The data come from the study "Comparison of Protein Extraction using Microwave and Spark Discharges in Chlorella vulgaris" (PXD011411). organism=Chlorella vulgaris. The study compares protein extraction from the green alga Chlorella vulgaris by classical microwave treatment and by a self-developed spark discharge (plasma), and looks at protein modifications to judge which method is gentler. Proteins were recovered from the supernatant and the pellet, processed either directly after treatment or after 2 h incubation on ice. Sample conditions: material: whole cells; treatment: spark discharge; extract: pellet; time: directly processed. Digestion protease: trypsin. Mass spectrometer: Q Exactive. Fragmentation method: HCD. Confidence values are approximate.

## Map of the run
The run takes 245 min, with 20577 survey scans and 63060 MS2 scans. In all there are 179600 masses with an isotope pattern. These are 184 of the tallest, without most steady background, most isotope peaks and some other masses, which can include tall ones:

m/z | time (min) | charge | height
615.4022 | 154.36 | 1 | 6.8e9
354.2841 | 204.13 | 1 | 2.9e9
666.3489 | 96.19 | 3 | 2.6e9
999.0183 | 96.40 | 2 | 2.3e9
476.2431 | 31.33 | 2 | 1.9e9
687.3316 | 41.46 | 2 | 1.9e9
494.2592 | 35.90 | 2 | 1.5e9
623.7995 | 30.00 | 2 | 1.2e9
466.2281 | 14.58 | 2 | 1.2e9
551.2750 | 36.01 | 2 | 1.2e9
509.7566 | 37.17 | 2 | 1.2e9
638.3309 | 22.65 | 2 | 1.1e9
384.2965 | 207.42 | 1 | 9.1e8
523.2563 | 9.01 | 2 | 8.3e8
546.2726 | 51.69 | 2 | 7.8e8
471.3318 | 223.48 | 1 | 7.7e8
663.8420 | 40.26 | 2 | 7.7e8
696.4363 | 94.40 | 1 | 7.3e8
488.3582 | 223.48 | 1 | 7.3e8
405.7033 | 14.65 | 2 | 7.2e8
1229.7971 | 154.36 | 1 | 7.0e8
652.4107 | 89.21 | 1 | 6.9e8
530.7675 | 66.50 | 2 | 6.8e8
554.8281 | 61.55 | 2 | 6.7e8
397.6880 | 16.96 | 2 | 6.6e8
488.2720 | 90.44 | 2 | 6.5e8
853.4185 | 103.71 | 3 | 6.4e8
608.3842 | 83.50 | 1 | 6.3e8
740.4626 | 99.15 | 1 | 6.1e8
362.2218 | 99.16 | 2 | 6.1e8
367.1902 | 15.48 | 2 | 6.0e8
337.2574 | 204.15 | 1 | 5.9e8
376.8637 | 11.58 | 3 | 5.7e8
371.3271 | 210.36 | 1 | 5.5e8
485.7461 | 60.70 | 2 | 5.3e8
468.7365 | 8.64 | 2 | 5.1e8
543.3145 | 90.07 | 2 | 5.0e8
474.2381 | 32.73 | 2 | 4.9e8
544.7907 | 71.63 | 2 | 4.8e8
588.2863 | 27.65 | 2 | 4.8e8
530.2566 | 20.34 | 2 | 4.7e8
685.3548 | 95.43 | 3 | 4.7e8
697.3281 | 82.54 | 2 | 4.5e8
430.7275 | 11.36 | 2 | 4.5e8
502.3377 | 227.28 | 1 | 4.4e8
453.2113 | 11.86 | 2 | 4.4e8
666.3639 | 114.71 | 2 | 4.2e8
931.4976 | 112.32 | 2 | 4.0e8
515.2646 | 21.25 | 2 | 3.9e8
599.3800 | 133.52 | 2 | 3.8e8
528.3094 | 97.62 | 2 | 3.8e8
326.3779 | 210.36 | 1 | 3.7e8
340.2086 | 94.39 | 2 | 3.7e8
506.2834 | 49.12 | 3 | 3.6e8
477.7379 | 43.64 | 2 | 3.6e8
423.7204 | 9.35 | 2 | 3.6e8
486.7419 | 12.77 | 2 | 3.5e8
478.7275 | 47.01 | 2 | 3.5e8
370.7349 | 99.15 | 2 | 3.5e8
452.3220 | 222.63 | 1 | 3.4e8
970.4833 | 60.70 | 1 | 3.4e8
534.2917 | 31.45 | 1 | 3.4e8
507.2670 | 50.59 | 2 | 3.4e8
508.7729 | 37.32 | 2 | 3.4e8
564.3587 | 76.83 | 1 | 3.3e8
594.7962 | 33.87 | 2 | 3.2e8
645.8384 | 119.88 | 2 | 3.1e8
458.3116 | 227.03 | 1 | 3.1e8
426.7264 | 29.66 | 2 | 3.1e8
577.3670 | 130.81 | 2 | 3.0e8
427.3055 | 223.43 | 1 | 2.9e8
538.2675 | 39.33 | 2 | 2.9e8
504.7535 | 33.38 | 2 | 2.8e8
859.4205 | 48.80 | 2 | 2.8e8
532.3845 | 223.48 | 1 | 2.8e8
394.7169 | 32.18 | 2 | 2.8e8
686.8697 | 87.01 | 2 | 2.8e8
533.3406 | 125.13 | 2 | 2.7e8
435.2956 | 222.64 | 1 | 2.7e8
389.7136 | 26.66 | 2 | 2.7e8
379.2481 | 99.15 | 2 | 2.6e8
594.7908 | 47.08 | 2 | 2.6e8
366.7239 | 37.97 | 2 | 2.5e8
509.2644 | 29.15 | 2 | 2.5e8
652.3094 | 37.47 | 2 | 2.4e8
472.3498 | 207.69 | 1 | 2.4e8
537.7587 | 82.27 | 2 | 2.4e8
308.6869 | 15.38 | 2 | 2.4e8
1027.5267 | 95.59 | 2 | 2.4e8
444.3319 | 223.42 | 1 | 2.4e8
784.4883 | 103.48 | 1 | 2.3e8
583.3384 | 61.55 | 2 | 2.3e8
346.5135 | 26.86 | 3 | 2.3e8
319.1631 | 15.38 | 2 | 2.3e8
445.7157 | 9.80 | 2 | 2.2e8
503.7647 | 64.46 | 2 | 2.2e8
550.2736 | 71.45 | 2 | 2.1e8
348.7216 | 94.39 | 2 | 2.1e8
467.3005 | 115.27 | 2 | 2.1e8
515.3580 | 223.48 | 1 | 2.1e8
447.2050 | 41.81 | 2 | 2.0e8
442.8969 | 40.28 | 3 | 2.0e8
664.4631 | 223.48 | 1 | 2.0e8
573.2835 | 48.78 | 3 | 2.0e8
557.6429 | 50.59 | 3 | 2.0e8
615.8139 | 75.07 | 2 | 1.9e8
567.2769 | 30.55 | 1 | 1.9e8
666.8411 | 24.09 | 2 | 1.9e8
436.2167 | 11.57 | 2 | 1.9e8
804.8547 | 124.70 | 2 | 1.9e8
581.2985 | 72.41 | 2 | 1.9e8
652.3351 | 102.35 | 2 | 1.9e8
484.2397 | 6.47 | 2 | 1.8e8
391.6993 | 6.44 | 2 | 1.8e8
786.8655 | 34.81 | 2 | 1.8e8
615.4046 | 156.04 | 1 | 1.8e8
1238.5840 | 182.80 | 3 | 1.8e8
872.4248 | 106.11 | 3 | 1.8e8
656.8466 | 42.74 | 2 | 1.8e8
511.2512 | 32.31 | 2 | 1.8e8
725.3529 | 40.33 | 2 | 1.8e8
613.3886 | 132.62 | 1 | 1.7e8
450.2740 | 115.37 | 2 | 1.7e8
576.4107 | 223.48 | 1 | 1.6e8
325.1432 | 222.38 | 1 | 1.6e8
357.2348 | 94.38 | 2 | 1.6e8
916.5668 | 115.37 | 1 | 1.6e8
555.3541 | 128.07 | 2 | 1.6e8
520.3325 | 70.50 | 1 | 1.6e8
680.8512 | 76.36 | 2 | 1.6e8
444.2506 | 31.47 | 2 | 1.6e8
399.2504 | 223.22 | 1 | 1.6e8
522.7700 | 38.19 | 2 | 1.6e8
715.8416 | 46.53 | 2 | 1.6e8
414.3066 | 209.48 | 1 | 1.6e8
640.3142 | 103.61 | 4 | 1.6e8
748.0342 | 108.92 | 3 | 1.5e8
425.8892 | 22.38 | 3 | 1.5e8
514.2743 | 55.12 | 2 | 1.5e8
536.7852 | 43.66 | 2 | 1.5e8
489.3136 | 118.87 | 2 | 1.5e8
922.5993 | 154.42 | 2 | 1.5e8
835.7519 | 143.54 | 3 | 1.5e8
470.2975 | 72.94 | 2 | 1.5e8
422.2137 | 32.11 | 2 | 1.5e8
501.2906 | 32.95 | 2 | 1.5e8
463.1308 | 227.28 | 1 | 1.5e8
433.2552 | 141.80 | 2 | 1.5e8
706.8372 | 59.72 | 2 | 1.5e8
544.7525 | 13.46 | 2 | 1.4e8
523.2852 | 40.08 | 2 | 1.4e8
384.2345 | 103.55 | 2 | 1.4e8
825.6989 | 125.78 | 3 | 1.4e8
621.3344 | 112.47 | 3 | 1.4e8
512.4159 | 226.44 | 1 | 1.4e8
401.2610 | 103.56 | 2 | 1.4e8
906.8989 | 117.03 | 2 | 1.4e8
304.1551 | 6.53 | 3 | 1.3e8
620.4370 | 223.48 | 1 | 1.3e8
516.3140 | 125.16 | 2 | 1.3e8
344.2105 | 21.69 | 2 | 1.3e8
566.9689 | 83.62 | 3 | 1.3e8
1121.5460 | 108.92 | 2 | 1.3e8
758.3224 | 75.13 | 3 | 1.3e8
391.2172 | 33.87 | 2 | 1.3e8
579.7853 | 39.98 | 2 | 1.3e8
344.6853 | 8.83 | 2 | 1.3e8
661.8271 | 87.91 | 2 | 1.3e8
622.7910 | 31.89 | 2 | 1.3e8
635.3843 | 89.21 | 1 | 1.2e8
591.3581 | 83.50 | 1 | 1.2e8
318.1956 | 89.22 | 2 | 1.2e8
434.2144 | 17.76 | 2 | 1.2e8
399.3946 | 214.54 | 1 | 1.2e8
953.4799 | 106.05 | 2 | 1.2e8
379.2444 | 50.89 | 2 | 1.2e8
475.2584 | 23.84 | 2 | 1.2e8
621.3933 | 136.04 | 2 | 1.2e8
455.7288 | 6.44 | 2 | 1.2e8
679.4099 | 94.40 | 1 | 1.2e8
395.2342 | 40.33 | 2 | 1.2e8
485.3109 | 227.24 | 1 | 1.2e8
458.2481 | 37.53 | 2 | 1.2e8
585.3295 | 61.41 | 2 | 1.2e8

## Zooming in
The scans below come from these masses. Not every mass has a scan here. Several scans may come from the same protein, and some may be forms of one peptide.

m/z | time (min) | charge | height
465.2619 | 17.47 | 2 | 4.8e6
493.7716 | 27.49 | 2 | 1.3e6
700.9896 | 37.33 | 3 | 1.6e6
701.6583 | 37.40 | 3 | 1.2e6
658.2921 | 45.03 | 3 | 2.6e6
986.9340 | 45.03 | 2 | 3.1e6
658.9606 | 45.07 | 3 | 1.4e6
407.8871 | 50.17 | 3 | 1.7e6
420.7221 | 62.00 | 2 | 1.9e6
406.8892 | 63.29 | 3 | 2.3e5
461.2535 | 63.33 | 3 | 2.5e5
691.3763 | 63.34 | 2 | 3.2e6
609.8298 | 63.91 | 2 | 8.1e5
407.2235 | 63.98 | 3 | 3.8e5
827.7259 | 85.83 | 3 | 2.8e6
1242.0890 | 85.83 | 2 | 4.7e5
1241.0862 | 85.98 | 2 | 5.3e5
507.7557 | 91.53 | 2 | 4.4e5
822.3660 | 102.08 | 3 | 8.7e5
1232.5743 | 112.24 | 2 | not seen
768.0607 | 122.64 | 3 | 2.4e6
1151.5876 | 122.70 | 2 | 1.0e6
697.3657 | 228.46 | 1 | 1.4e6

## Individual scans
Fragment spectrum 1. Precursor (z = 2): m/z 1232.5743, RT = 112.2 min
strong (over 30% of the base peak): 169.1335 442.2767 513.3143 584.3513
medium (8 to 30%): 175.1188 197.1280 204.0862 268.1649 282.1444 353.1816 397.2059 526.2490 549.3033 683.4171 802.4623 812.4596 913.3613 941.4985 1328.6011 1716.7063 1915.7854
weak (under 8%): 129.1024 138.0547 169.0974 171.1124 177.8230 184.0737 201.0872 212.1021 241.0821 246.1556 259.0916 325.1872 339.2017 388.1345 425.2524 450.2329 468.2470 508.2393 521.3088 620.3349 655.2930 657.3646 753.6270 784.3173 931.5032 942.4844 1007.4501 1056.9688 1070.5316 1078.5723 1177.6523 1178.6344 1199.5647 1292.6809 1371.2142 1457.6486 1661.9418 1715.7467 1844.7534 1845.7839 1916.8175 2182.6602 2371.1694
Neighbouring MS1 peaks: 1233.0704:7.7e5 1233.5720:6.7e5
Candidate: [Gln->pyro-Glu]-QVAAPVAEEEEEEEEEVAAPVAR
ID confidence: 99%
Source protein: NAD(P)-binding domain-containing protein (D9Q98_000565, A0A9D4TYC5)
Fragment matches: [(169.0974, "int(AP)"), (169.1335, "int(PV-CO)"), (171.1124, "int(VA)"), (175.1188, "y1+"), (197.1280, "int(PV)"), (201.0872, "int(AE)"), (241.0821, "int(EE-H2O)"), (246.1556, "y2+"), (259.0916, "int(EE)"), (268.1649, "int(APV)"), (282.1444, "b3+"), (325.1872, "a4+"), (339.2017, "int(VAAP)"), (353.1816, "b4+"), (388.1345, "int(EEE)"), (397.2059, "int(PVAE)"), (425.2524, "y4-NH3+"), (442.2767, "y4+"), (450.2329, "b5+"), (513.3143, "y5+"), (521.3088, "a6+"), (526.2490, "int(PVAEE)"), (549.3033, "b6+"), (584.3513, "y6+"), (620.3349, "b7+"), (655.2930, "int(PVAEEE)"), (683.4171, "y7+"), (812.4596, "y8+"), (941.4985, "y9+"), (1007.4501, "b10+"), (1070.5316, "y10+"), (1457.6486, "y13+"), (1715.7467, "y15+")]

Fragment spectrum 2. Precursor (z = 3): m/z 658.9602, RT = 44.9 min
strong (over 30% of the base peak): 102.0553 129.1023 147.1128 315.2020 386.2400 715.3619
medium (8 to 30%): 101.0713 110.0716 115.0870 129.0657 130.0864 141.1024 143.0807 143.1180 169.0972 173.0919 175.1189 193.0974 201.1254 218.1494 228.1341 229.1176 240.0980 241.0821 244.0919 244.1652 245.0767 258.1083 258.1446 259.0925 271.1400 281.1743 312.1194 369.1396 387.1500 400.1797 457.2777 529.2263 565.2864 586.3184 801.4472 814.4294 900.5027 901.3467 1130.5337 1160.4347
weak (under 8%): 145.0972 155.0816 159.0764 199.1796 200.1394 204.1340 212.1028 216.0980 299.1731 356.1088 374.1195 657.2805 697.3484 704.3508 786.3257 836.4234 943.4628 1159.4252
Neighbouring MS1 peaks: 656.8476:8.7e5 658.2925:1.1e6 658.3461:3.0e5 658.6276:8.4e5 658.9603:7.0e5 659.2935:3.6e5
Candidate: AAQEEQEDEEVEEAAPAK at M+2
ID confidence: 99%
Source protein: NAD(P)-binding domain-containing protein (D9Q98_000565, A0A9D4TYC5)
Fragment matches: [(101.0713, "imm(Q)"), (102.0553, "imm(E)"), (115.0870, "a2+"), (129.1023, "y1-H2O+"), (130.0864, "y1-NH3+"), (141.1024, "int(AP-CO)"), (143.0807, "b2+"), (147.1128, "y1+"), (169.0972, "int(AP)"), (200.1394, "y2-H2O+"), (201.1254, "y2-NH3+"), (218.1494, "y2+"), (229.1176, "int(EV)"), (240.0980, "int(QE-H2O)"), (241.0821, "int(EE-H2O)"), (245.0767, "int(ED)"), (258.1083, "int(QE)"), (259.0925, "int(EE)"), (271.1400, "b3+"), (315.2020, "y3+"), (356.1088, "int(EDE-H2O)"), (369.1396, "int(QEE-H2O)"), (374.1195, "int(EDE)"), (386.2400, "y4+"), (387.1500, "int(QEE)"), (400.1797, "b4+"), (457.2777, "y5+"), (529.2263, "b5+"), (586.3184, "y6+"), (657.2805, "b6+"), (697.3484, "y7-H2O+"), (715.3619, "y7+"), (786.3257, "b7+"), (814.4294, "y8+"), (901.3467, "b8+"), (943.4628, "y9+"), (1159.4252, "b10+"), (1160.4347, "b10+ isotope")]

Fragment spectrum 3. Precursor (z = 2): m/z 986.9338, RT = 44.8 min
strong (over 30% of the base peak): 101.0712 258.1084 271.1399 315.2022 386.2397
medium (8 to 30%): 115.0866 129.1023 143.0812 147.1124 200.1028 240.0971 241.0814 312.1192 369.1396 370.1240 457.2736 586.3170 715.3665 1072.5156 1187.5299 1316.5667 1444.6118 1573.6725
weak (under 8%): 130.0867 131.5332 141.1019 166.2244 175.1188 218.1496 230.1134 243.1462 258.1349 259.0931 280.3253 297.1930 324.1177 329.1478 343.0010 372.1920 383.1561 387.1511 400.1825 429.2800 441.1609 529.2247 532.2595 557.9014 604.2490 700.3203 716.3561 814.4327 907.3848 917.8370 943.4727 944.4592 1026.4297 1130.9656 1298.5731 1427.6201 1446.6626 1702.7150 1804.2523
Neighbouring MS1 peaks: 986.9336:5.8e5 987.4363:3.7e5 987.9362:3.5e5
Candidate: AAQEEQEDEEVEEAAPAK
ID confidence: 99%
Source protein: NAD(P)-binding domain-containing protein (D9Q98_000565, A0A9D4TYC5)
Fragment matches: [(101.0712, "imm(Q)"), (115.0866, "a2+"), (129.1023, "y1-H2O+"), (130.0867, "y1-NH3+"), (143.0812, "b2+"), (147.1124, "y1+"), (200.1028, "int(AQ)"), (218.1496, "y2+"), (230.1134, "int(QE-CO)"), (240.0971, "int(QE-H2O)"), (241.0814, "int(EE-H2O)"), (243.1462, "a3+"), (258.1084, "int(QE)"), (259.0931, "int(EE)"), (271.1399, "b3+"), (297.1930, "y3-H2O+"), (315.2022, "y3+"), (329.1478, "int(AQE)"), (369.1396, "int(QEE-H2O)"), (383.1561, "b4-NH3+"), (386.2397, "y4+"), (387.1511, "int(QEE)"), (400.1825, "b4+"), (457.2736, "y5+"), (529.2247, "b5+"), (586.3170, "y6+"), (715.3665, "y7+"), (814.4327, "y8+"), (907.3848, "y16-NH3++"), (943.4727, "y9+"), (1072.5156, "y10+"), (1187.5299, "y11+"), (1298.5731, "y12-H2O+"), (1427.6201, "y13-NH3+"), (1573.6725, "y14+"), (1702.7150, "y15+")]

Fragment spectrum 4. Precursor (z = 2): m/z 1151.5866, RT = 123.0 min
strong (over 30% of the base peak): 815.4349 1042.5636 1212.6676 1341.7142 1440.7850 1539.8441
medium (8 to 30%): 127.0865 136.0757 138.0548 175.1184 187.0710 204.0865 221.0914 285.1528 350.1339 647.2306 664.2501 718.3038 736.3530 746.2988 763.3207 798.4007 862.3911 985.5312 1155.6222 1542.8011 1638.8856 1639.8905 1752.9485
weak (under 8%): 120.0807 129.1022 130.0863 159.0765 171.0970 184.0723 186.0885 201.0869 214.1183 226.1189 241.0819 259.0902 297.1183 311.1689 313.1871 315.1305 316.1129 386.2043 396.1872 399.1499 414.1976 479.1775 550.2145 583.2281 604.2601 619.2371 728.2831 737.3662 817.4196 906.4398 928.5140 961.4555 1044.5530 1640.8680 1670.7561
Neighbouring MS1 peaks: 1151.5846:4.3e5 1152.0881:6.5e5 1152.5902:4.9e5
Candidate: YGEEANVVVEGLGGLPSGLQASR
ID confidence: 99%
Source protein: NAD(P)-binding domain-containing protein (D9Q98_000565, A0A9D4TYC5)
Fragment matches: [(136.0757, "imm(Y)"), (159.0765, "int(AS)"), (175.1184, "y1+"), (186.0885, "int(AN)"), (187.0710, "int(GE)"), (201.0869, "int(EA)"), (214.1183, "int(NV)"), (221.0914, "b2+"), (241.0819, "int(EE-H2O)"), (259.0902, "int(EE)"), (285.1528, "int(ANV)"), (297.1183, "int(EAN-H2O)"), (313.1871, "int(NVV)"), (315.1305, "int(EAN)"), (316.1129, "int(GEE)"), (350.1339, "b3+"), (386.2043, "int(SGLQ)"), (414.1976, "int(EANV)"), (479.1775, "b4+"), (550.2145, "b5+"), (647.2306, "b6-NH3+"), (664.2501, "b6+"), (746.2988, "b7-NH3+"), (763.3207, "b7+"), (798.4007, "y8-NH3+"), (815.4349, "y8+"), (862.3911, "b8+"), (928.5140, "y9+"), (961.4555, "b9+"), (985.5312, "y10+"), (1042.5636, "y11+"), (1212.6676, "y13+"), (1341.7142, "y14+"), (1440.7850, "y15+"), (1539.8441, "y16+"), (1638.8856, "y17+"), (1639.8905, "y17+ isotope"), (1752.9485, "y18+")]

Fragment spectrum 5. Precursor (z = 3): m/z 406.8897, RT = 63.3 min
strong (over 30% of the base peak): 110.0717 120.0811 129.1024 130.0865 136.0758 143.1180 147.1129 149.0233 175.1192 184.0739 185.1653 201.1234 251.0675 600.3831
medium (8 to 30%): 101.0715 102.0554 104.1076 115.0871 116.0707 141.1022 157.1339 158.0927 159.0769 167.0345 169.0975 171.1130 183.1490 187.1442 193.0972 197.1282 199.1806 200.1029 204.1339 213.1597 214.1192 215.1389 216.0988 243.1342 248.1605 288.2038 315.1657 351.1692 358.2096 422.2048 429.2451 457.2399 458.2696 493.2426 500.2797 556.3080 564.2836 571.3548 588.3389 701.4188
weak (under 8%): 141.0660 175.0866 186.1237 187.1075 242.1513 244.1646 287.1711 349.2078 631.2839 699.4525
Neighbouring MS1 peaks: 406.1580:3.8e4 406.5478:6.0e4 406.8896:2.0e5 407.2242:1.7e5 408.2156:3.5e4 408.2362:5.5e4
Candidate: SQVAAVVAAAM[Oxidation]GK
ID confidence: 99%
Source protein: NAD(P)-binding domain-containing protein (D9Q98_000565, A0A9D4TYC5)
Fragment matches: [(101.0715, "imm(Q)"), (129.1024, "y1-H2O+"), (130.0865, "y1-NH3+"), (147.1129, "y1+"), (186.1237, "y2-H2O+"), (187.1075, "y2-NH3+"), (204.1339, "y2+"), (216.0988, "b2+"), (287.1711, "a3+"), (315.1657, "b3+"), (351.1692, "y3+"), (358.2096, "y4-CH4SO+"), (422.2048, "y4+"), (429.2451, "a5+"), (457.2399, "b5+"), (493.2426, "y5+"), (500.2797, "y6-CH4SO+"), (556.3080, "b6+"), (564.2836, "y6+")]

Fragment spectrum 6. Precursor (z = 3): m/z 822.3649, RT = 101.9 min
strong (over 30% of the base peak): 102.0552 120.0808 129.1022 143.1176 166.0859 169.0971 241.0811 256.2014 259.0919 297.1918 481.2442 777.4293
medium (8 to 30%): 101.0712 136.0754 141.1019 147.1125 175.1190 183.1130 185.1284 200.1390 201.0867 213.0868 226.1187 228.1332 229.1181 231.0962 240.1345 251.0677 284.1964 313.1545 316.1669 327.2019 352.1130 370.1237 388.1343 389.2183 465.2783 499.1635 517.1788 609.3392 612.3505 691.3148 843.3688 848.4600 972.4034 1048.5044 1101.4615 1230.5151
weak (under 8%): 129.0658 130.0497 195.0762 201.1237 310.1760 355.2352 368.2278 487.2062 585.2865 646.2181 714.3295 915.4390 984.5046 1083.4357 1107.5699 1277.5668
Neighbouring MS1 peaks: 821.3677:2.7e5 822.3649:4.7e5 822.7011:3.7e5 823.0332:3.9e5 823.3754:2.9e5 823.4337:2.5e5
Candidate: QVVEEEEEEEEEEAPAKPAFF
ID confidence: 99%
Source protein: NAD(P)-binding domain-containing protein (D9Q98_000565, A0A9D4TYC5)
Fragment matches: [(101.0712, "a1+"), (102.0552, "imm(E)"), (120.0808, "imm(F)"), (166.0859, "y1+"), (200.1390, "a2+"), (228.1332, "b2+"), (240.1345, "int(APA)"), (297.1918, "int(PAK)"), (310.1760, "b3-NH3+"), (313.1545, "y2+"), (316.1669, "int(PAF)"), (327.2019, "b3+"), (368.2278, "int(APAK)"), (370.1237, "int(EEE-H2O)"), (388.1343, "int(EEE)"), (389.2183, "y7++"), (465.2783, "int(PAKPA)"), (481.2442, "y4+"), (487.2062, "int(VEEE)"), (517.1788, "int(EEEE)"), (585.2865, "b5+"), (609.3392, "y5+"), (612.3505, "int(PAKPAF)"), (714.3295, "b6+"), (777.4293, "y7+"), (843.3688, "b7+"), (848.4600, "y8+"), (1101.4615, "b9+")]

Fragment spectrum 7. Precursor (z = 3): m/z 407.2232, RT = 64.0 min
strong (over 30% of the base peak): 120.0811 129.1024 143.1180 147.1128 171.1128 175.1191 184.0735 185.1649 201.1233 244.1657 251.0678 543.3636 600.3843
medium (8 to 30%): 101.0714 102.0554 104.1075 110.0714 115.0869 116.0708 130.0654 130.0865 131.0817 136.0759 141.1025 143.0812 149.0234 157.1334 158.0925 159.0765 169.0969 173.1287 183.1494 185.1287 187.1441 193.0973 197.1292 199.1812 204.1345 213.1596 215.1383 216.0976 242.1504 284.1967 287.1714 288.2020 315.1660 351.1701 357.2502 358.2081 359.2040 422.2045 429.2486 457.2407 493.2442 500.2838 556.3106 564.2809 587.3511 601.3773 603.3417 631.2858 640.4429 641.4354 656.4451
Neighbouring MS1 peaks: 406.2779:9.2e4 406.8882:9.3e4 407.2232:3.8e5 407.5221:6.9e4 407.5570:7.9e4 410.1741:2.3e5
Candidate: SQVAAVVAAAM[Oxidation]GK at M+1
ID confidence: 99%
Source protein: NAD(P)-binding domain-containing protein (D9Q98_000565, A0A9D4TYC5)
Fragment matches: [(101.0714, "imm(Q)"), (129.1024, "y1-H2O+"), (130.0865, "y1-NH3+"), (147.1128, "y1+"), (204.1345, "y2+"), (216.0976, "b2+"), (287.1714, "a3+"), (315.1660, "b3+"), (351.1701, "y3+"), (358.2081, "y4-CH4SO+"), (422.2045, "y4+"), (429.2486, "a5+"), (457.2407, "b5+"), (493.2442, "y5+"), (500.2838, "y6-CH4SO+"), (556.3106, "b6+"), (564.2809, "y6+")]

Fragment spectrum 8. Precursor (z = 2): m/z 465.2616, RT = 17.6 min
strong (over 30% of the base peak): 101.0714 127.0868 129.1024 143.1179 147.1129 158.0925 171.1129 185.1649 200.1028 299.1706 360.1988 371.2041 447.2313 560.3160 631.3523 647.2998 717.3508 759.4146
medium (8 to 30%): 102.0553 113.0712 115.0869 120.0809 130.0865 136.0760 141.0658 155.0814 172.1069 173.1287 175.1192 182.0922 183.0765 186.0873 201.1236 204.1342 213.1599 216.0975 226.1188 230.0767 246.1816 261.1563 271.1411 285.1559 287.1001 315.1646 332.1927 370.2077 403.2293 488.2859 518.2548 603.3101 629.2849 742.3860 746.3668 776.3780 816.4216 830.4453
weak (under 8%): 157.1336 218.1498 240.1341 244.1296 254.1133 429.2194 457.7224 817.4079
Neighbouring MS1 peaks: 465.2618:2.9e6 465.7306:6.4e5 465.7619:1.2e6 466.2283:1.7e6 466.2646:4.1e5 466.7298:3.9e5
Candidate: VAQALSGAGR
ID confidence: 99%
Source protein: NAD(P)-binding domain-containing protein (D9Q98_000565, A0A9D4TYC5)
Fragment matches: [(101.0714, "imm(Q)"), (143.1179, "a2+"), (158.0925, "y1-NH3+"), (171.1129, "b2+"), (172.1069, "int(AQ-CO)"), (173.1287, "int(LS-CO)"), (175.1192, "y1+"), (186.0873, "int(GAG)"), (200.1028, "int(AQ)"), (201.1236, "int(LS)"), (216.0975, "int(SGA)"), (271.1411, "int(AQA)"), (299.1706, "b3+"), (360.1988, "y4+"), (370.2077, "b4+"), (371.2041, "y8-H2O++"), (429.2194, "y5-H2O+"), (447.2313, "y5+"), (560.3160, "y6+"), (631.3523, "y7+"), (742.3860, "y8-NH3+"), (759.4146, "y8+"), (830.4453, "y9+")]

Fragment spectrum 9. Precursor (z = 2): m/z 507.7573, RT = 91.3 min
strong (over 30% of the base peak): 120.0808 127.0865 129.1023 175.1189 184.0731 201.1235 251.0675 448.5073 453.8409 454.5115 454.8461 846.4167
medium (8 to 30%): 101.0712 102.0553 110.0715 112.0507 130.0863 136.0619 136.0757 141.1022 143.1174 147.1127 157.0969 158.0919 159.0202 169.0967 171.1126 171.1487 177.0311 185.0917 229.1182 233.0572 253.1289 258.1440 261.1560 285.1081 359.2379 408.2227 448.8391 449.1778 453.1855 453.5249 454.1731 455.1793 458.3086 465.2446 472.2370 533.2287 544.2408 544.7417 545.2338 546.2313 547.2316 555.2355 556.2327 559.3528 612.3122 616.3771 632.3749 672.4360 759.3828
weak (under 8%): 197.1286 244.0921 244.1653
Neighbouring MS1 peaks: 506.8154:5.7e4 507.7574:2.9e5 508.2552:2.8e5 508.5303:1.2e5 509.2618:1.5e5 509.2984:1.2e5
Candidate: APSFFGFGGK
ID confidence: 99%
Source protein: NAD(P)-binding domain-containing protein (D9Q98_000565, A0A9D4TYC5)
Fragment matches: [(120.0808, "imm(F)"), (129.1023, "y1-H2O+"), (130.0863, "y1-NH3+"), (141.1022, "a2+"), (147.1127, "y1+"), (169.0967, "b2+"), (261.1560, "y3+"), (408.2227, "y4+"), (465.2446, "y5+"), (472.2370, "y9++"), (612.3122, "y6+"), (759.3828, "y7+"), (846.4167, "y8+")]

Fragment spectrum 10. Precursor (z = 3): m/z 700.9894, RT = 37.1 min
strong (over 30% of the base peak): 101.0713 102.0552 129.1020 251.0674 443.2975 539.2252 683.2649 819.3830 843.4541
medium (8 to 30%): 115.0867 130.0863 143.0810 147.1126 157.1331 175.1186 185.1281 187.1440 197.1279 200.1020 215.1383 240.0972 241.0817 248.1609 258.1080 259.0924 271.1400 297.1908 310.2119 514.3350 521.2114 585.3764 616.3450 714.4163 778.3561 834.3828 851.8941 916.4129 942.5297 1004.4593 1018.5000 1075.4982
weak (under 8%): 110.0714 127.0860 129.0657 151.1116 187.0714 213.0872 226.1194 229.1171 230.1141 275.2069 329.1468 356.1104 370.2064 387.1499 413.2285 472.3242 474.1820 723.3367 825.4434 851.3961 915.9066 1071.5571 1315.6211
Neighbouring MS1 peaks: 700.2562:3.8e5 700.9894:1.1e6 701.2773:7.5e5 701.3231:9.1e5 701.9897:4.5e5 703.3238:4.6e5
Compared with scan 3, this peptide measures about 128.09 Da heavier. Shared peaks include scan 3's b2+, b3+ and y1+. Moved by the same mass: scan 3's y3+ to 443.2975 (y4+ here), y4+ to 514.3350 (y5+ here), y5+ to 585.3764 (y6+ here), y6+ to 714.4163 (y7+ here), y7+ to 843.4541 (y8+ here).
Candidate: AAQEEQEDEEVEEAAPAKK
ID confidence: 99%
Source protein: NAD(P)-binding domain-containing protein (D9Q98_000565, A0A9D4TYC5)
Fragment matches: [(101.0713, "imm(Q)"), (102.0552, "imm(E)"), (115.0867, "a2+"), (129.1020, "y1-H2O+"), (130.0863, "y1-NH3+"), (143.0810, "b2+"), (147.1126, "y1+"), (271.1400, "b3+"), (275.2069, "y2+"), (297.1908, "int(PAK)"), (329.1468, "int(AQE)"), (387.1499, "int(QEE)"), (413.2285, "y8-H2O++"), (443.2975, "y4+"), (514.3350, "y5+"), (585.3764, "y6+"), (714.4163, "y7+"), (778.3561, "y14-NH3++"), (825.4434, "y8-H2O+"), (843.4541, "y8+"), (851.3961, "y15++"), (851.8941, "y15++ isotope"), (915.9066, "y16++"), (942.5297, "y9+"), (1071.5571, "y10+"), (1315.6211, "y12+")]

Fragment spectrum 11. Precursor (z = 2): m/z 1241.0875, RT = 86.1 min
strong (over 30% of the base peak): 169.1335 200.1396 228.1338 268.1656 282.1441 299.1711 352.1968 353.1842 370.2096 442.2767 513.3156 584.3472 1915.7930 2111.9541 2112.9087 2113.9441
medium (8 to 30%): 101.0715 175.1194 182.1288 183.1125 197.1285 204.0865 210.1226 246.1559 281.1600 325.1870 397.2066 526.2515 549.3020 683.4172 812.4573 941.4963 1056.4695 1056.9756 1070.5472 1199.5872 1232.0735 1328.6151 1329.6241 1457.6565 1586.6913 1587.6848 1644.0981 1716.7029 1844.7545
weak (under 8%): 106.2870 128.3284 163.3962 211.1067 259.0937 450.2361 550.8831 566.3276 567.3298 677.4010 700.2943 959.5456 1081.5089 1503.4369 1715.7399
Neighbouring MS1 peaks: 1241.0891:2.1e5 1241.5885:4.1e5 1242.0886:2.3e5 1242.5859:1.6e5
Relative to scan 1, the neutral mass is about 17.03 Da heavier. Shared peaks include that scan's y5+, y6+, y7+, y8+, y9+, y10+, y13+ and y15+. Moved by the same mass: scan 1's b3+ to 299.1711, b4+ to 370.2096, b6+ to 566.3276.
Candidate: QVAAPVAEEEEEEEEEVAAPVAR
ID confidence: 99%
Source protein: NAD(P)-binding domain-containing protein (D9Q98_000565, A0A9D4TYC5)
Fragment matches: [(101.0715, "a1+"), (169.1335, "int(PV-CO)"), (175.1194, "y1+"), (197.1285, "int(PV)"), (200.1396, "a2+"), (210.1226, "b2-H2O+"), (211.1067, "b2-NH3+"), (228.1338, "b2+"), (246.1559, "y2+"), (259.0937, "int(EE)"), (268.1656, "int(APV)"), (281.1600, "b3-H2O+"), (282.1441, "b3-NH3+"), (299.1711, "b3+"), (352.1968, "b4-H2O+"), (353.1842, "b4-NH3+"), (370.2096, "b4+"), (397.2066, "int(PVAE)"), (442.2767, "y4+"), (450.2361, "b5-NH3+"), (513.3156, "y5+"), (526.2515, "int(PVAEE)"), (549.3020, "b6-NH3+"), (566.3276, "b6+"), (567.3298, "y6-NH3+"), (584.3472, "y6+"), (683.4172, "y7+"), (812.4573, "y8+"), (941.4963, "y9+"), (1056.4695, "y19++"), (1056.9756, "y19++ isotope"), (1070.5472, "y10+"), (1199.5872, "y11+"), (1232.0735, "prec-H2O++"), (1328.6151, "y12+"), (1329.6241, "y12+ isotope"), (1457.6565, "y13+"), (1586.6913, "y14+"), (1587.6848, "y14+ isotope"), (1715.7399, "y15+"), (2111.9541, "y19+")]

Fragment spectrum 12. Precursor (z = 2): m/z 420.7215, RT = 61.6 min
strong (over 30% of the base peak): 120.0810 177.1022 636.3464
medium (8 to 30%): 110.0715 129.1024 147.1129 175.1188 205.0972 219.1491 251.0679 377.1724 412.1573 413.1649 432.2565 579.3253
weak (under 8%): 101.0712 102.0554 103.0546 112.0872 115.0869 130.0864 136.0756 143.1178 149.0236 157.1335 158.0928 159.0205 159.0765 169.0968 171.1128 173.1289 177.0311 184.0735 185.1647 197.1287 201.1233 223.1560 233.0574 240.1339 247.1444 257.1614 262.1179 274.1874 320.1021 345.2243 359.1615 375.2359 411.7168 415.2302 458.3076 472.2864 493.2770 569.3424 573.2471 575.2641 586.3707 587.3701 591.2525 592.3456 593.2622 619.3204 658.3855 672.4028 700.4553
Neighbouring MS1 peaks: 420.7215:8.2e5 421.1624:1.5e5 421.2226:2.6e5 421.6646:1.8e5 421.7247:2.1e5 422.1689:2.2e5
Candidate: GFGFGTVR
ID confidence: 99%
Source protein: NAD(P)-binding domain-containing protein (D9Q98_000565, A0A9D4TYC5)
Fragment matches: [(112.0872, "imm(R-NH3)"), (120.0810, "imm(F)"), (158.0928, "y1-NH3+"), (159.0765, "int(GT)"), (173.1289, "int(TV-CO)"), (175.1188, "y1+"), (177.1022, "a2+"), (201.1233, "int(TV)"), (205.0972, "b2+"), (257.1614, "y2-NH3+"), (262.1179, "b3+"), (274.1874, "y2+"), (375.2359, "y3+"), (411.7168, "prec-H2O++"), (415.2302, "y4-NH3+"), (432.2565, "y4+"), (579.3253, "y5+"), (619.3204, "y6-NH3+"), (636.3464, "y6+")]

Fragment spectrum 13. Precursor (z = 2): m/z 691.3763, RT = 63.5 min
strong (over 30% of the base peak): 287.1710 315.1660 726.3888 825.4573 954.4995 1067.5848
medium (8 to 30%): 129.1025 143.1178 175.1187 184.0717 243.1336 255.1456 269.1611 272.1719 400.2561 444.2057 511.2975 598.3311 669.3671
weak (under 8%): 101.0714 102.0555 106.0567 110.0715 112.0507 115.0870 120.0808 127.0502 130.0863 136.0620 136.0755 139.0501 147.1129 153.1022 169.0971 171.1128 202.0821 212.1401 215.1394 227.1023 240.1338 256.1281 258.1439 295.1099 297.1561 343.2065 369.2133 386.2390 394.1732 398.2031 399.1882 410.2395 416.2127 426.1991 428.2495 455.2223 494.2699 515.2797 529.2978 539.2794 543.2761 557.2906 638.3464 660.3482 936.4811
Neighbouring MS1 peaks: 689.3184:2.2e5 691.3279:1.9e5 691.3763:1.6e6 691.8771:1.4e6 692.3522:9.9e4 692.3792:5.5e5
Candidate: GSGIIEVGASPAAPR
ID confidence: 99%
Source protein: NAD(P)-binding domain-containing protein (D9Q98_000565, A0A9D4TYC5)
Fragment matches: [(102.0555, "imm(E)"), (127.0502, "b2-H2O+"), (143.1178, "int(GI-CO)"), (169.0971, "int(PA)"), (171.1128, "int(GI)"), (175.1187, "y1+"), (184.0717, "b3-H2O+"), (202.0821, "b3+"), (215.1394, "int(IE-CO)"), (240.1338, "int(PAA)"), (243.1336, "int(IE)"), (255.1456, "y2-NH3+"), (256.1281, "int(ASP)"), (258.1439, "int(SGI)"), (272.1719, "y2+"), (287.1710, "a4+"), (297.1561, "b4-H2O+"), (315.1660, "b4+"), (343.2065, "y3+"), (400.2561, "a5+"), (410.2395, "b5-H2O+"), (428.2495, "b5+"), (494.2699, "y5-NH3+"), (511.2975, "y5+"), (529.2978, "a6+"), (539.2794, "b6-H2O+"), (557.2906, "b6+"), (598.3311, "y6+"), (638.3464, "b7-H2O+"), (669.3671, "y7+"), (726.3888, "y8+"), (825.4573, "y9+"), (936.4811, "y10-H2O+"), (954.4995, "y10+"), (1067.5848, "y11+")]

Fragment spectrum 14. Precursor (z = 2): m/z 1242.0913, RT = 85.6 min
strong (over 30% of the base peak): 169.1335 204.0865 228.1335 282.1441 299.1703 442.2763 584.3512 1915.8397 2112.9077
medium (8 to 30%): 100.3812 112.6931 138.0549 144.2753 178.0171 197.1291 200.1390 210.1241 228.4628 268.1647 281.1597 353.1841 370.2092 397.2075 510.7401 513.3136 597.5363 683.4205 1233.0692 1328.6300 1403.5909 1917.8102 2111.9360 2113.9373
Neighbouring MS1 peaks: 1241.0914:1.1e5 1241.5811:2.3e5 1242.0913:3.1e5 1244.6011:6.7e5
Candidate: QVAAPVAEEEEEEEEEVAAPVAR at M+2
ID confidence: 90%
Source protein: NAD(P)-binding domain-containing protein (D9Q98_000565, A0A9D4TYC5)
Fragment matches: [(169.1335, "int(PV-CO)"), (197.1291, "int(PV)"), (200.1390, "a2+"), (210.1241, "b2-H2O+"), (228.1335, "b2+"), (268.1647, "int(APV)"), (281.1597, "b3-H2O+"), (282.1441, "b3-NH3+"), (299.1703, "b3+"), (353.1841, "b4-NH3+"), (370.2092, "b4+"), (397.2075, "int(PVAE)"), (442.2763, "y4+"), (513.3136, "y5+"), (584.3512, "y6+"), (683.4205, "y7+"), (1328.6300, "y12+"), (1915.8397, "y17+")]

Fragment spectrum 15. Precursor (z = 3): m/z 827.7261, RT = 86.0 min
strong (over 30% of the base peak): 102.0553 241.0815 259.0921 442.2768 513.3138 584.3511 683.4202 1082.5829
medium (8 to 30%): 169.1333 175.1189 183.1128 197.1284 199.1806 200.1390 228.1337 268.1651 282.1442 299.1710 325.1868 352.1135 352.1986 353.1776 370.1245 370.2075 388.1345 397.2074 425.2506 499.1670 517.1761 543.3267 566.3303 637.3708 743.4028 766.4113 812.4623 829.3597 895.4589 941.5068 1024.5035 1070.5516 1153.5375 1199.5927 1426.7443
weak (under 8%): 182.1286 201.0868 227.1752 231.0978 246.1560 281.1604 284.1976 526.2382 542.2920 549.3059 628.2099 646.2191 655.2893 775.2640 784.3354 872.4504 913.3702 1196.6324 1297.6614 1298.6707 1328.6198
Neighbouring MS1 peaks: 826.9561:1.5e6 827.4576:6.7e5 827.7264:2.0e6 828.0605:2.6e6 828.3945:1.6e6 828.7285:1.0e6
Same neutral mass as scan 11, at another charge and at about the same time. The peaks in common include scan 11's y5+, y6+, y7+, y8+, y9+, y10+, y11+ and y12+.
Candidate: QVAAPVAEEEEEEEEEVAAPVAR
ID confidence: 99%
Source protein: NAD(P)-binding domain-containing protein (D9Q98_000565, A0A9D4TYC5)
Fragment matches: [(102.0553, "imm(E)"), (169.1333, "int(PV-CO)"), (175.1189, "y1+"), (197.1284, "int(PV)"), (200.1390, "a2+"), (201.0868, "int(AE)"), (228.1337, "b2+"), (231.0978, "int(EE-CO)"), (241.0815, "int(EE-H2O)"), (246.1560, "y2+"), (259.0921, "int(EE)"), (268.1651, "int(APV)"), (281.1604, "b3-H2O+"), (282.1442, "b3-NH3+"), (299.1710, "b3+"), (352.1986, "b4-H2O+"), (353.1776, "b4-NH3+"), (370.1245, "int(EEE-H2O)"), (370.2075, "b4+"), (388.1345, "int(EEE)"), (397.2074, "int(PVAE)"), (425.2506, "y4-NH3+"), (442.2768, "y4+"), (513.3138, "y5+"), (517.1761, "int(EEEE)"), (549.3059, "b6-NH3+"), (566.3303, "b6+"), (584.3511, "y6+"), (637.3708, "b7+"), (655.2893, "int(PVAEEE)"), (683.4202, "y7+"), (766.4113, "b8+"), (812.4623, "y8+"), (895.4589, "b9+"), (941.5068, "y9+"), (1024.5035, "b10+"), (1070.5516, "y10+"), (1153.5375, "b11+"), (1199.5927, "y11+"), (1328.6198, "y12+")]
Apparently also in the isolation window: LIGATNPLEAEPGTIR [z=2] - b2+ 227.1752, b3+ 284.1976, y5+ 543.3267, y7+ 743.4028, y8+ 872.4504, y10+ 1082.5829, y11+ 1196.6324

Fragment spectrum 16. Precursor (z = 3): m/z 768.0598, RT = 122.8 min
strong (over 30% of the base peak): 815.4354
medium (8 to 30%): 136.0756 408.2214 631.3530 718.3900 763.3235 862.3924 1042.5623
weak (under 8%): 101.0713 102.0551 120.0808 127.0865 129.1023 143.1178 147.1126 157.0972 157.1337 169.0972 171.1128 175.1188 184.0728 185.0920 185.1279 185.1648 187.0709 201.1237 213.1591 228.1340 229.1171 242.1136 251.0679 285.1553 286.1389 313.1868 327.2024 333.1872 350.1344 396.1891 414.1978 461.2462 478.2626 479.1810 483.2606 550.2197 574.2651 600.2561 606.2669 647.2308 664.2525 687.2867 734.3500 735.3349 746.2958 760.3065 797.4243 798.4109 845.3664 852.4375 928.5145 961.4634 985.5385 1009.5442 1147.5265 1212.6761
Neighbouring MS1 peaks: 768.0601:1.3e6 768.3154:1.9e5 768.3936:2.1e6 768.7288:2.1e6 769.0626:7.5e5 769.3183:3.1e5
Same neutral mass as scan 4, at another charge and at about the same time. Shared peaks include scan 4's b8+, b9+, y1+, y8+, y9+, y10+, y11+ and y13+.
Candidate: YGEEANVVVEGLGGLPSGLQASR
ID confidence: 99%
Source protein: NAD(P)-binding domain-containing protein (D9Q98_000565, A0A9D4TYC5)
Fragment matches: [(101.0713, "imm(Q)"), (102.0551, "imm(E)"), (136.0756, "imm(Y)"), (143.1178, "int(GL-CO)"), (157.0972, "int(PS-CO)"), (171.1128, "int(GL)"), (175.1188, "y1+"), (185.0920, "int(PS)"), (187.0709, "int(GE)"), (201.1237, "int(VE-CO)"), (228.1340, "int(GLG)"), (229.1171, "int(VE)"), (242.1136, "int(PSG)"), (285.1553, "int(ANV)"), (286.1389, "int(VEG)"), (313.1868, "int(NVV)"), (333.1872, "y3+"), (350.1344, "b3+"), (408.2214, "y8++"), (414.1978, "int(EANV)"), (461.2462, "y4+"), (479.1810, "b4+"), (550.2197, "b5+"), (631.3530, "y6+"), (647.2308, "b6-NH3+"), (664.2525, "b6+"), (718.3900, "y7+"), (735.3349, "a7+"), (746.2958, "b7-NH3+"), (763.3235, "b7+"), (797.4243, "y8-H2O+"), (798.4109, "y8-NH3+"), (815.4354, "y8+"), (845.3664, "b8-NH3+"), (862.3924, "b8+"), (928.5145, "y9+"), (961.4634, "b9+"), (985.5385, "y10+"), (1042.5623, "y11+"), (1147.5265, "b11+"), (1212.6761, "y13+")]

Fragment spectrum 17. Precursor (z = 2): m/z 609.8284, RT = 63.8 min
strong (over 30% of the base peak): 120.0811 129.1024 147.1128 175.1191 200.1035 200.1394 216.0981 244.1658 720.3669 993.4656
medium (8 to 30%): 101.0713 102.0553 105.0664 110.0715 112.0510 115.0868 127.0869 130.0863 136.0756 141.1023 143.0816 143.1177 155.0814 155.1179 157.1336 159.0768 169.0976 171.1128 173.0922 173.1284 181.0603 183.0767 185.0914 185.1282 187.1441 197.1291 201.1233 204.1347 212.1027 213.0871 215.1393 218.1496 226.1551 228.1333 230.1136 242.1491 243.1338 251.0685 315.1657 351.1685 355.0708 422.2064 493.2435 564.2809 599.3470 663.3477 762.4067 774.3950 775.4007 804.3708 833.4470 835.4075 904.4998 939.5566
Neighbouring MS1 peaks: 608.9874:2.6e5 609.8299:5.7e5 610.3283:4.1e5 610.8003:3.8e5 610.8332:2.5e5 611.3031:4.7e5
The same neutral mass as scan 5, at another charge and at about the same time. Recurring here: scan 5's b2+, b3+, y1+, y2+, y3+, y4+, y5+ and y6+.
Candidate: SQVAAVVAAAM[Oxidation]GK
ID confidence: 99%
Source protein: NAD(P)-binding domain-containing protein (D9Q98_000565, A0A9D4TYC5)
Fragment matches: [(101.0713, "imm(Q)"), (129.1024, "y1-H2O+"), (130.0863, "y1-NH3+"), (147.1128, "y1+"), (204.1347, "y2+"), (216.0981, "b2+"), (242.1491, "int(VAA)"), (315.1657, "b3+"), (351.1685, "y3+"), (422.2064, "y4+"), (493.2435, "y5+"), (564.2809, "y6+"), (599.3470, "y7-CH4SO+"), (663.3477, "y7+"), (833.4470, "y9+"), (904.4998, "y10+"), (939.5566, "y11-CH4SO+")]

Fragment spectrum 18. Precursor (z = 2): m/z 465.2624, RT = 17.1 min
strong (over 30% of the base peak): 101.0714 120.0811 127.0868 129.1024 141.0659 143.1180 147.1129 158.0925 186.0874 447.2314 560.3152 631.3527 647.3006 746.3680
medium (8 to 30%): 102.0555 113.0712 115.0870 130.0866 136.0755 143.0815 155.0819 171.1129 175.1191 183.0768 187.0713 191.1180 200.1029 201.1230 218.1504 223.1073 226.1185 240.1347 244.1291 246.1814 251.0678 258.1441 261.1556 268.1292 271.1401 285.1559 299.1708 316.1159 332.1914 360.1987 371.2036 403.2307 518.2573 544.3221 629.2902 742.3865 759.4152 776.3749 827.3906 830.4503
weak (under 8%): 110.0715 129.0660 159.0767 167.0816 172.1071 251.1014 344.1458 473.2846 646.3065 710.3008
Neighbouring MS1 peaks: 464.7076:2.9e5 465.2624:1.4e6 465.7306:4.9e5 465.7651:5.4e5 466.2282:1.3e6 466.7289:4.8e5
The same precursor as scan 8. Recurring here: that scan's b3+, y1+, y4+, y5+, y6+, y7+, y8+ and y9+.
Candidate: VAQALSGAGR
ID confidence: 99%
Source protein: NAD(P)-binding domain-containing protein (D9Q98_000565, A0A9D4TYC5)
Fragment matches: [(101.0714, "imm(Q)"), (143.1180, "a2+"), (158.0925, "y1-NH3+"), (171.1129, "b2+"), (175.1191, "y1+"), (240.1347, "int(LSG-H2O)"), (258.1441, "int(LSG)"), (271.1401, "int(AQA)"), (299.1708, "b3+"), (360.1987, "y4+"), (371.2036, "y8-H2O++"), (447.2314, "y5+"), (560.3152, "y6+"), (631.3527, "y7+"), (742.3865, "y8-NH3+"), (759.4152, "y8+"), (830.4503, "y9+")]
Apparently also in the isolation window: NAVEDAANK [z=2] - y1+ 147.1129, b2+ 186.0874, y2+ 261.1556, b3+ 285.1559, y3+ 332.1914, y4+ 403.2307, y5+ 518.2573, y6+ 647.3006, y7+ 746.3680

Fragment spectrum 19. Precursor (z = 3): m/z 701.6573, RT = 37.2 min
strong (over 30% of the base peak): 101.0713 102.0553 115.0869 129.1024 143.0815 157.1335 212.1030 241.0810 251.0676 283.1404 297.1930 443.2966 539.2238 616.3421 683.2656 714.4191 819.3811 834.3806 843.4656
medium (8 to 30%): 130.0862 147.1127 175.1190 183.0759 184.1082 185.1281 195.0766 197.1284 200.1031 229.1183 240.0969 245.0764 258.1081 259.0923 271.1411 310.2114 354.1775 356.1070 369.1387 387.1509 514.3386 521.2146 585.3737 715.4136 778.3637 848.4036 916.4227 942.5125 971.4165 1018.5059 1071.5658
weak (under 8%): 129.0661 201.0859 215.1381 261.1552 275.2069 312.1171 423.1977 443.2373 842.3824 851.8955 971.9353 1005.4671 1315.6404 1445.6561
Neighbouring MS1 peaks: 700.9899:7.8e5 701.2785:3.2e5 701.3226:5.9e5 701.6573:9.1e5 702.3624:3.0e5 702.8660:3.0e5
Candidate: AAQEEQEDEEVEEAAPAKK at M+2
ID confidence: 85%
Lower-ranked matches: AAQEEQ[Deamidated]EDEEVEEAAPAKK at M+1, 10%
Deamidation and a 13C precursor both add about 1 Da.
Source protein: NAD(P)-binding domain-containing protein (D9Q98_000565, A0A9D4TYC5)
Fragment matches under the best match: [(101.0713, "imm(Q)"), (102.0553, "imm(E)"), (115.0869, "a2+"), (129.1024, "y1-H2O+"), (130.0862, "y1-NH3+"), (143.0815, "b2+"), (147.1127, "y1+"), (271.1411, "b3+"), (275.2069, "y2+"), (297.1930, "int(PAK)"), (369.1387, "int(QEE-H2O)"), (387.1509, "int(QEE)"), (443.2966, "y4+"), (514.3386, "y5+"), (585.3737, "y6+"), (714.4191, "y7+"), (778.3637, "y14-NH3++"), (842.3824, "y15-H2O++"), (843.4656, "y8+"), (942.5125, "y9+"), (971.4165, "y17-NH3++"), (1071.5658, "y10+"), (1315.6404, "y12+")]

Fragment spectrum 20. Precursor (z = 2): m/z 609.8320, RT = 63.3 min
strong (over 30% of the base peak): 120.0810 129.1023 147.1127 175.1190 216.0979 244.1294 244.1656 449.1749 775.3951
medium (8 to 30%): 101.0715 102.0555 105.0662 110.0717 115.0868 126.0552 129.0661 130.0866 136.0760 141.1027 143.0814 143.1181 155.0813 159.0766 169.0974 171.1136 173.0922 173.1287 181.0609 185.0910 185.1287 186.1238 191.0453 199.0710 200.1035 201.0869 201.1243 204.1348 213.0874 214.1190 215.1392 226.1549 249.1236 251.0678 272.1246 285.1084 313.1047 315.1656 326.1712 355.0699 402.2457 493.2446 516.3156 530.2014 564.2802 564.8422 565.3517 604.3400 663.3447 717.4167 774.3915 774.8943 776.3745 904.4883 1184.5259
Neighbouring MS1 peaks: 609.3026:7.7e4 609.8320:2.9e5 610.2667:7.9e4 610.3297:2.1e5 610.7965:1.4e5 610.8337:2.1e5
The same neutral mass as scan 5, in a different charge state and at about the same time. The peaks in common include scan 5's b2+, b3+, y1+, y2+, y5+ and y6+.
Candidate: SQVAAVVAAAM[Oxidation]GK
ID confidence: 99%
Source protein: NAD(P)-binding domain-containing protein (D9Q98_000565, A0A9D4TYC5)
Fragment matches: [(101.0715, "imm(Q)"), (129.1023, "y1-H2O+"), (130.0866, "y1-NH3+"), (147.1127, "y1+"), (186.1238, "y2-H2O+"), (199.0710, "b2-NH3+"), (204.1348, "y2+"), (216.0979, "b2+"), (315.1656, "b3+"), (493.2446, "y5+"), (564.2802, "y6+"), (663.3447, "y7+"), (904.4883, "y10+")]

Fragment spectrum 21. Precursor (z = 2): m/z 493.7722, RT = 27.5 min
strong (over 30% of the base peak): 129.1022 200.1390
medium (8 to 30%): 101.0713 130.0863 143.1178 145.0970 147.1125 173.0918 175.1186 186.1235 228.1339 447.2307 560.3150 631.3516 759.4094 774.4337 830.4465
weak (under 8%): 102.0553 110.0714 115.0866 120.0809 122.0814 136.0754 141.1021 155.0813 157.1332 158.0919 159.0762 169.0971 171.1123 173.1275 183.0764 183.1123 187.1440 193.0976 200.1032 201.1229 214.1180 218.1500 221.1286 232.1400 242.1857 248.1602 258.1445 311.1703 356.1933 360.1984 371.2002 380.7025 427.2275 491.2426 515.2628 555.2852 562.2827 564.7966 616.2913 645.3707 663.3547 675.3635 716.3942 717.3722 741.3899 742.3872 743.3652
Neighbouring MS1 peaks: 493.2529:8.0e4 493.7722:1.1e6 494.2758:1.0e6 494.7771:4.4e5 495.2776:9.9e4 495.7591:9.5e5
Against scan 18, this peptide measures about 57.02 Da heavier. Recurring here: scan 18's y1+, y4+, y5+, y6+, y7+, y8+ and y9+. Moved by the same mass: scan 18's b2+ to 228.1339, b3+ to 356.1933.
Candidate: [Carbamidomethyl]-VAQALSGAGR
ID confidence: 85%
Source protein: NAD(P)-binding domain-containing protein (D9Q98_000565, A0A9D4TYC5)
Fragment matches: [(101.0713, "imm(Q)"), (129.1022, "a1+"), (158.0919, "y1-NH3+"), (173.1275, "int(LS-CO)"), (175.1186, "y1+"), (183.1123, "int(LS-H2O)"), (200.1032, "int(AQ)"), (200.1390, "a2+"), (201.1229, "int(LS)"), (228.1339, "b2+"), (232.1400, "y2+"), (258.1445, "int(LSG)"), (356.1933, "b3+"), (360.1984, "y4+"), (371.2002, "y8-H2O++"), (427.2275, "b4+"), (447.2307, "y5+"), (560.3150, "y6+"), (631.3516, "y7+"), (742.3872, "y8-NH3+"), (759.4094, "y8+"), (830.4465, "y9+")]

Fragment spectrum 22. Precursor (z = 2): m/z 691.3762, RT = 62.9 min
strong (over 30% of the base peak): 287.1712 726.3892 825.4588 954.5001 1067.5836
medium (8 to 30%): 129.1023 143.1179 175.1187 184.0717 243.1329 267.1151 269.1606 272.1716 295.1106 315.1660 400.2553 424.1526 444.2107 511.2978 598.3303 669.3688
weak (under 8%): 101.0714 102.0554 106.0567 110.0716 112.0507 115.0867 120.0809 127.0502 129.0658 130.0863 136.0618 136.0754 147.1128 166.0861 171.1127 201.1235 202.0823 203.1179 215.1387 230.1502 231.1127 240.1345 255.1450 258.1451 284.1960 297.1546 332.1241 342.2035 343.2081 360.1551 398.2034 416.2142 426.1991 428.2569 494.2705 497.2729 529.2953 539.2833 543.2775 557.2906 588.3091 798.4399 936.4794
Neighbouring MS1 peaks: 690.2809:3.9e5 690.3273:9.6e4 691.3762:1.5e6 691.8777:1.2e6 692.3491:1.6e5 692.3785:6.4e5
The same precursor as scan 13. Shared peaks include scan 13's y3+, y5+, y6+, y7+, y8+, y9+, y10+ and y11+.
Candidate: GSGIIEVGASPAAPR
ID confidence: 99%
Source protein: NAD(P)-binding domain-containing protein (D9Q98_000565, A0A9D4TYC5)
Fragment matches: [(101.0714, "int(GA-CO)"), (102.0554, "imm(E)"), (127.0502, "b2-H2O+"), (129.0658, "int(GA)"), (143.1179, "int(GI-CO)"), (171.1127, "int(GI)"), (175.1187, "y1+"), (184.0717, "b3-H2O+"), (202.0823, "b3+"), (215.1387, "int(IE-CO)"), (240.1345, "int(PAA)"), (243.1329, "int(IE)"), (255.1450, "y2-NH3+"), (258.1451, "int(SGI)"), (272.1716, "y2+"), (284.1960, "int(GII)"), (287.1712, "a4+"), (297.1546, "b4-H2O+"), (315.1660, "b4+"), (342.2035, "int(IEV)"), (343.2081, "y3+"), (494.2705, "y5-NH3+"), (511.2978, "y5+"), (529.2953, "a6+"), (539.2833, "b6-H2O+"), (557.2906, "b6+"), (598.3303, "y6+"), (669.3688, "y7+"), (726.3892, "y8+"), (825.4588, "y9+"), (954.5001, "y10+"), (1067.5836, "y11+")]

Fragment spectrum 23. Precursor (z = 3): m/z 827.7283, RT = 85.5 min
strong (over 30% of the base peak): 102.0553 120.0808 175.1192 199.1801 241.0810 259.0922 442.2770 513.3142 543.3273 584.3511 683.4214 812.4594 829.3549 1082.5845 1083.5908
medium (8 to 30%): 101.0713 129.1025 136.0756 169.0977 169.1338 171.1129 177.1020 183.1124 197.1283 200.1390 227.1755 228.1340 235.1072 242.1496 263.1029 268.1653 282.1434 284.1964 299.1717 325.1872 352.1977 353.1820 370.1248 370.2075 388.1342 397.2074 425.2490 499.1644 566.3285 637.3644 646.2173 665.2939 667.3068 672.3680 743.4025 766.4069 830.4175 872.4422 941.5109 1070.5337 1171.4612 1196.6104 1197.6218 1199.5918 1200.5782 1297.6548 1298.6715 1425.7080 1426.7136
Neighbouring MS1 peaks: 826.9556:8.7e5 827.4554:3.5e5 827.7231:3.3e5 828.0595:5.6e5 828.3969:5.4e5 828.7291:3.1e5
Same neutral mass as scan 11, at another charge. Shared peaks include scan 11's y4+, y5+, y6+, y7+, y8+, y9+, y10+ and y11+.
Candidate: QVAAPVAEEEEEEEEEVAAPVAR
ID confidence: 99%
Source protein: NAD(P)-binding domain-containing protein (D9Q98_000565, A0A9D4TYC5)
Fragment matches: [(101.0713, "a1+"), (102.0553, "imm(E)"), (175.1192, "y1+"), (200.1390, "a2+"), (228.1340, "b2+"), (242.1496, "int(VAA)"), (268.1653, "int(APV)"), (282.1434, "b3-NH3+"), (299.1717, "b3+"), (352.1977, "b4-H2O+"), (353.1820, "b4-NH3+"), (370.1248, "int(EEE-H2O)"), (370.2075, "b4+"), (388.1342, "int(EEE)"), (397.2074, "int(PVAE)"), (425.2490, "y4-NH3+"), (442.2770, "y4+"), (513.3142, "y5+"), (566.3285, "b6+"), (584.3511, "y6+"), (637.3644, "b7+"), (683.4214, "y7+"), (766.4069, "b8+"), (812.4594, "y8+"), (941.5109, "y9+"), (1070.5337, "y10+"), (1199.5918, "y11+")]

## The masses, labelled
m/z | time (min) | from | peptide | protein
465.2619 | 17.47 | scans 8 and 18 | VAQALSGAGR | NAD(P)-binding domain-containing protein (A0A9D4TYC5)
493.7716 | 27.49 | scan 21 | [Carbamidomethyl]-VAQALSGAGR | NAD(P)-binding domain-containing protein (A0A9D4TYC5)
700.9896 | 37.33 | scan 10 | AAQEEQEDEEVEEAAPAKK | NAD(P)-binding domain-containing protein (A0A9D4TYC5)
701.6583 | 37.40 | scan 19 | AAQEEQEDEEVEEAAPAKK at M+2 | NAD(P)-binding domain-containing protein (A0A9D4TYC5)
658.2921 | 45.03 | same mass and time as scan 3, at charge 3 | AAQEEQEDEEVEEAAPAK | NAD(P)-binding domain-containing protein (A0A9D4TYC5)
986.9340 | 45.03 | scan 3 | AAQEEQEDEEVEEAAPAK | NAD(P)-binding domain-containing protein (A0A9D4TYC5)
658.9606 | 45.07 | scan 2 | AAQEEQEDEEVEEAAPAK at M+2 | NAD(P)-binding domain-containing protein (A0A9D4TYC5)
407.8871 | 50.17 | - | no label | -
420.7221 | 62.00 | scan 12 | GFGFGTVR | NAD(P)-binding domain-containing protein (A0A9D4TYC5)
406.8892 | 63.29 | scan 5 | SQVAAVVAAAM[Oxidation]GK | NAD(P)-binding domain-containing protein (A0A9D4TYC5)
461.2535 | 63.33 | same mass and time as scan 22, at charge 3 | GSGIIEVGASPAAPR | NAD(P)-binding domain-containing protein (A0A9D4TYC5)
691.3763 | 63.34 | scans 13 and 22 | GSGIIEVGASPAAPR | NAD(P)-binding domain-containing protein (A0A9D4TYC5)
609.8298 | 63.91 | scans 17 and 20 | SQVAAVVAAAM[Oxidation]GK | NAD(P)-binding domain-containing protein (A0A9D4TYC5)
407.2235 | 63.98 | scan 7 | SQVAAVVAAAM[Oxidation]GK at M+1 | NAD(P)-binding domain-containing protein (A0A9D4TYC5)
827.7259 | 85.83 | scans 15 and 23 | QVAAPVAEEEEEEEEEVAAPVAR | NAD(P)-binding domain-containing protein (A0A9D4TYC5)
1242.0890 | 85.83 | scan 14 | QVAAPVAEEEEEEEEEVAAPVAR at M+2 | NAD(P)-binding domain-containing protein (A0A9D4TYC5)
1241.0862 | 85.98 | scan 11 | QVAAPVAEEEEEEEEEVAAPVAR | NAD(P)-binding domain-containing protein (A0A9D4TYC5)
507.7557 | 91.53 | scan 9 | APSFFGFGGK | NAD(P)-binding domain-containing protein (A0A9D4TYC5)
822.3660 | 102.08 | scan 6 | QVVEEEEEEEEEEAPAKPAFF | NAD(P)-binding domain-containing protein (A0A9D4TYC5)
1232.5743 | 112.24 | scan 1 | [Gln->pyro-Glu]-QVAAPVAEEEEEEEEEVAAPVAR | NAD(P)-binding domain-containing protein (A0A9D4TYC5)
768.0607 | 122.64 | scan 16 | YGEEANVVVEGLGGLPSGLQASR | NAD(P)-binding domain-containing protein (A0A9D4TYC5)
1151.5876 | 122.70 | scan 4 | YGEEANVVVEGLGGLPSGLQASR | NAD(P)-binding domain-containing protein (A0A9D4TYC5)
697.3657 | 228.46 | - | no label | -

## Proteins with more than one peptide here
- Scans 1, 2, 3, 4, 5, 6, 7, 8, 9, 10, 11, 12, 13, 14, 15, 16, 17, 18, 19, 20, 21, 22 and 23: 10 peptides of NAD(P)-binding domain-containing protein (D9Q98_000565, A0A9D4TYC5). These scans cover residues 243-278, 281-295, 302-332, 340-362, 364-373, 439-446 and 453-471 of its 559 residues.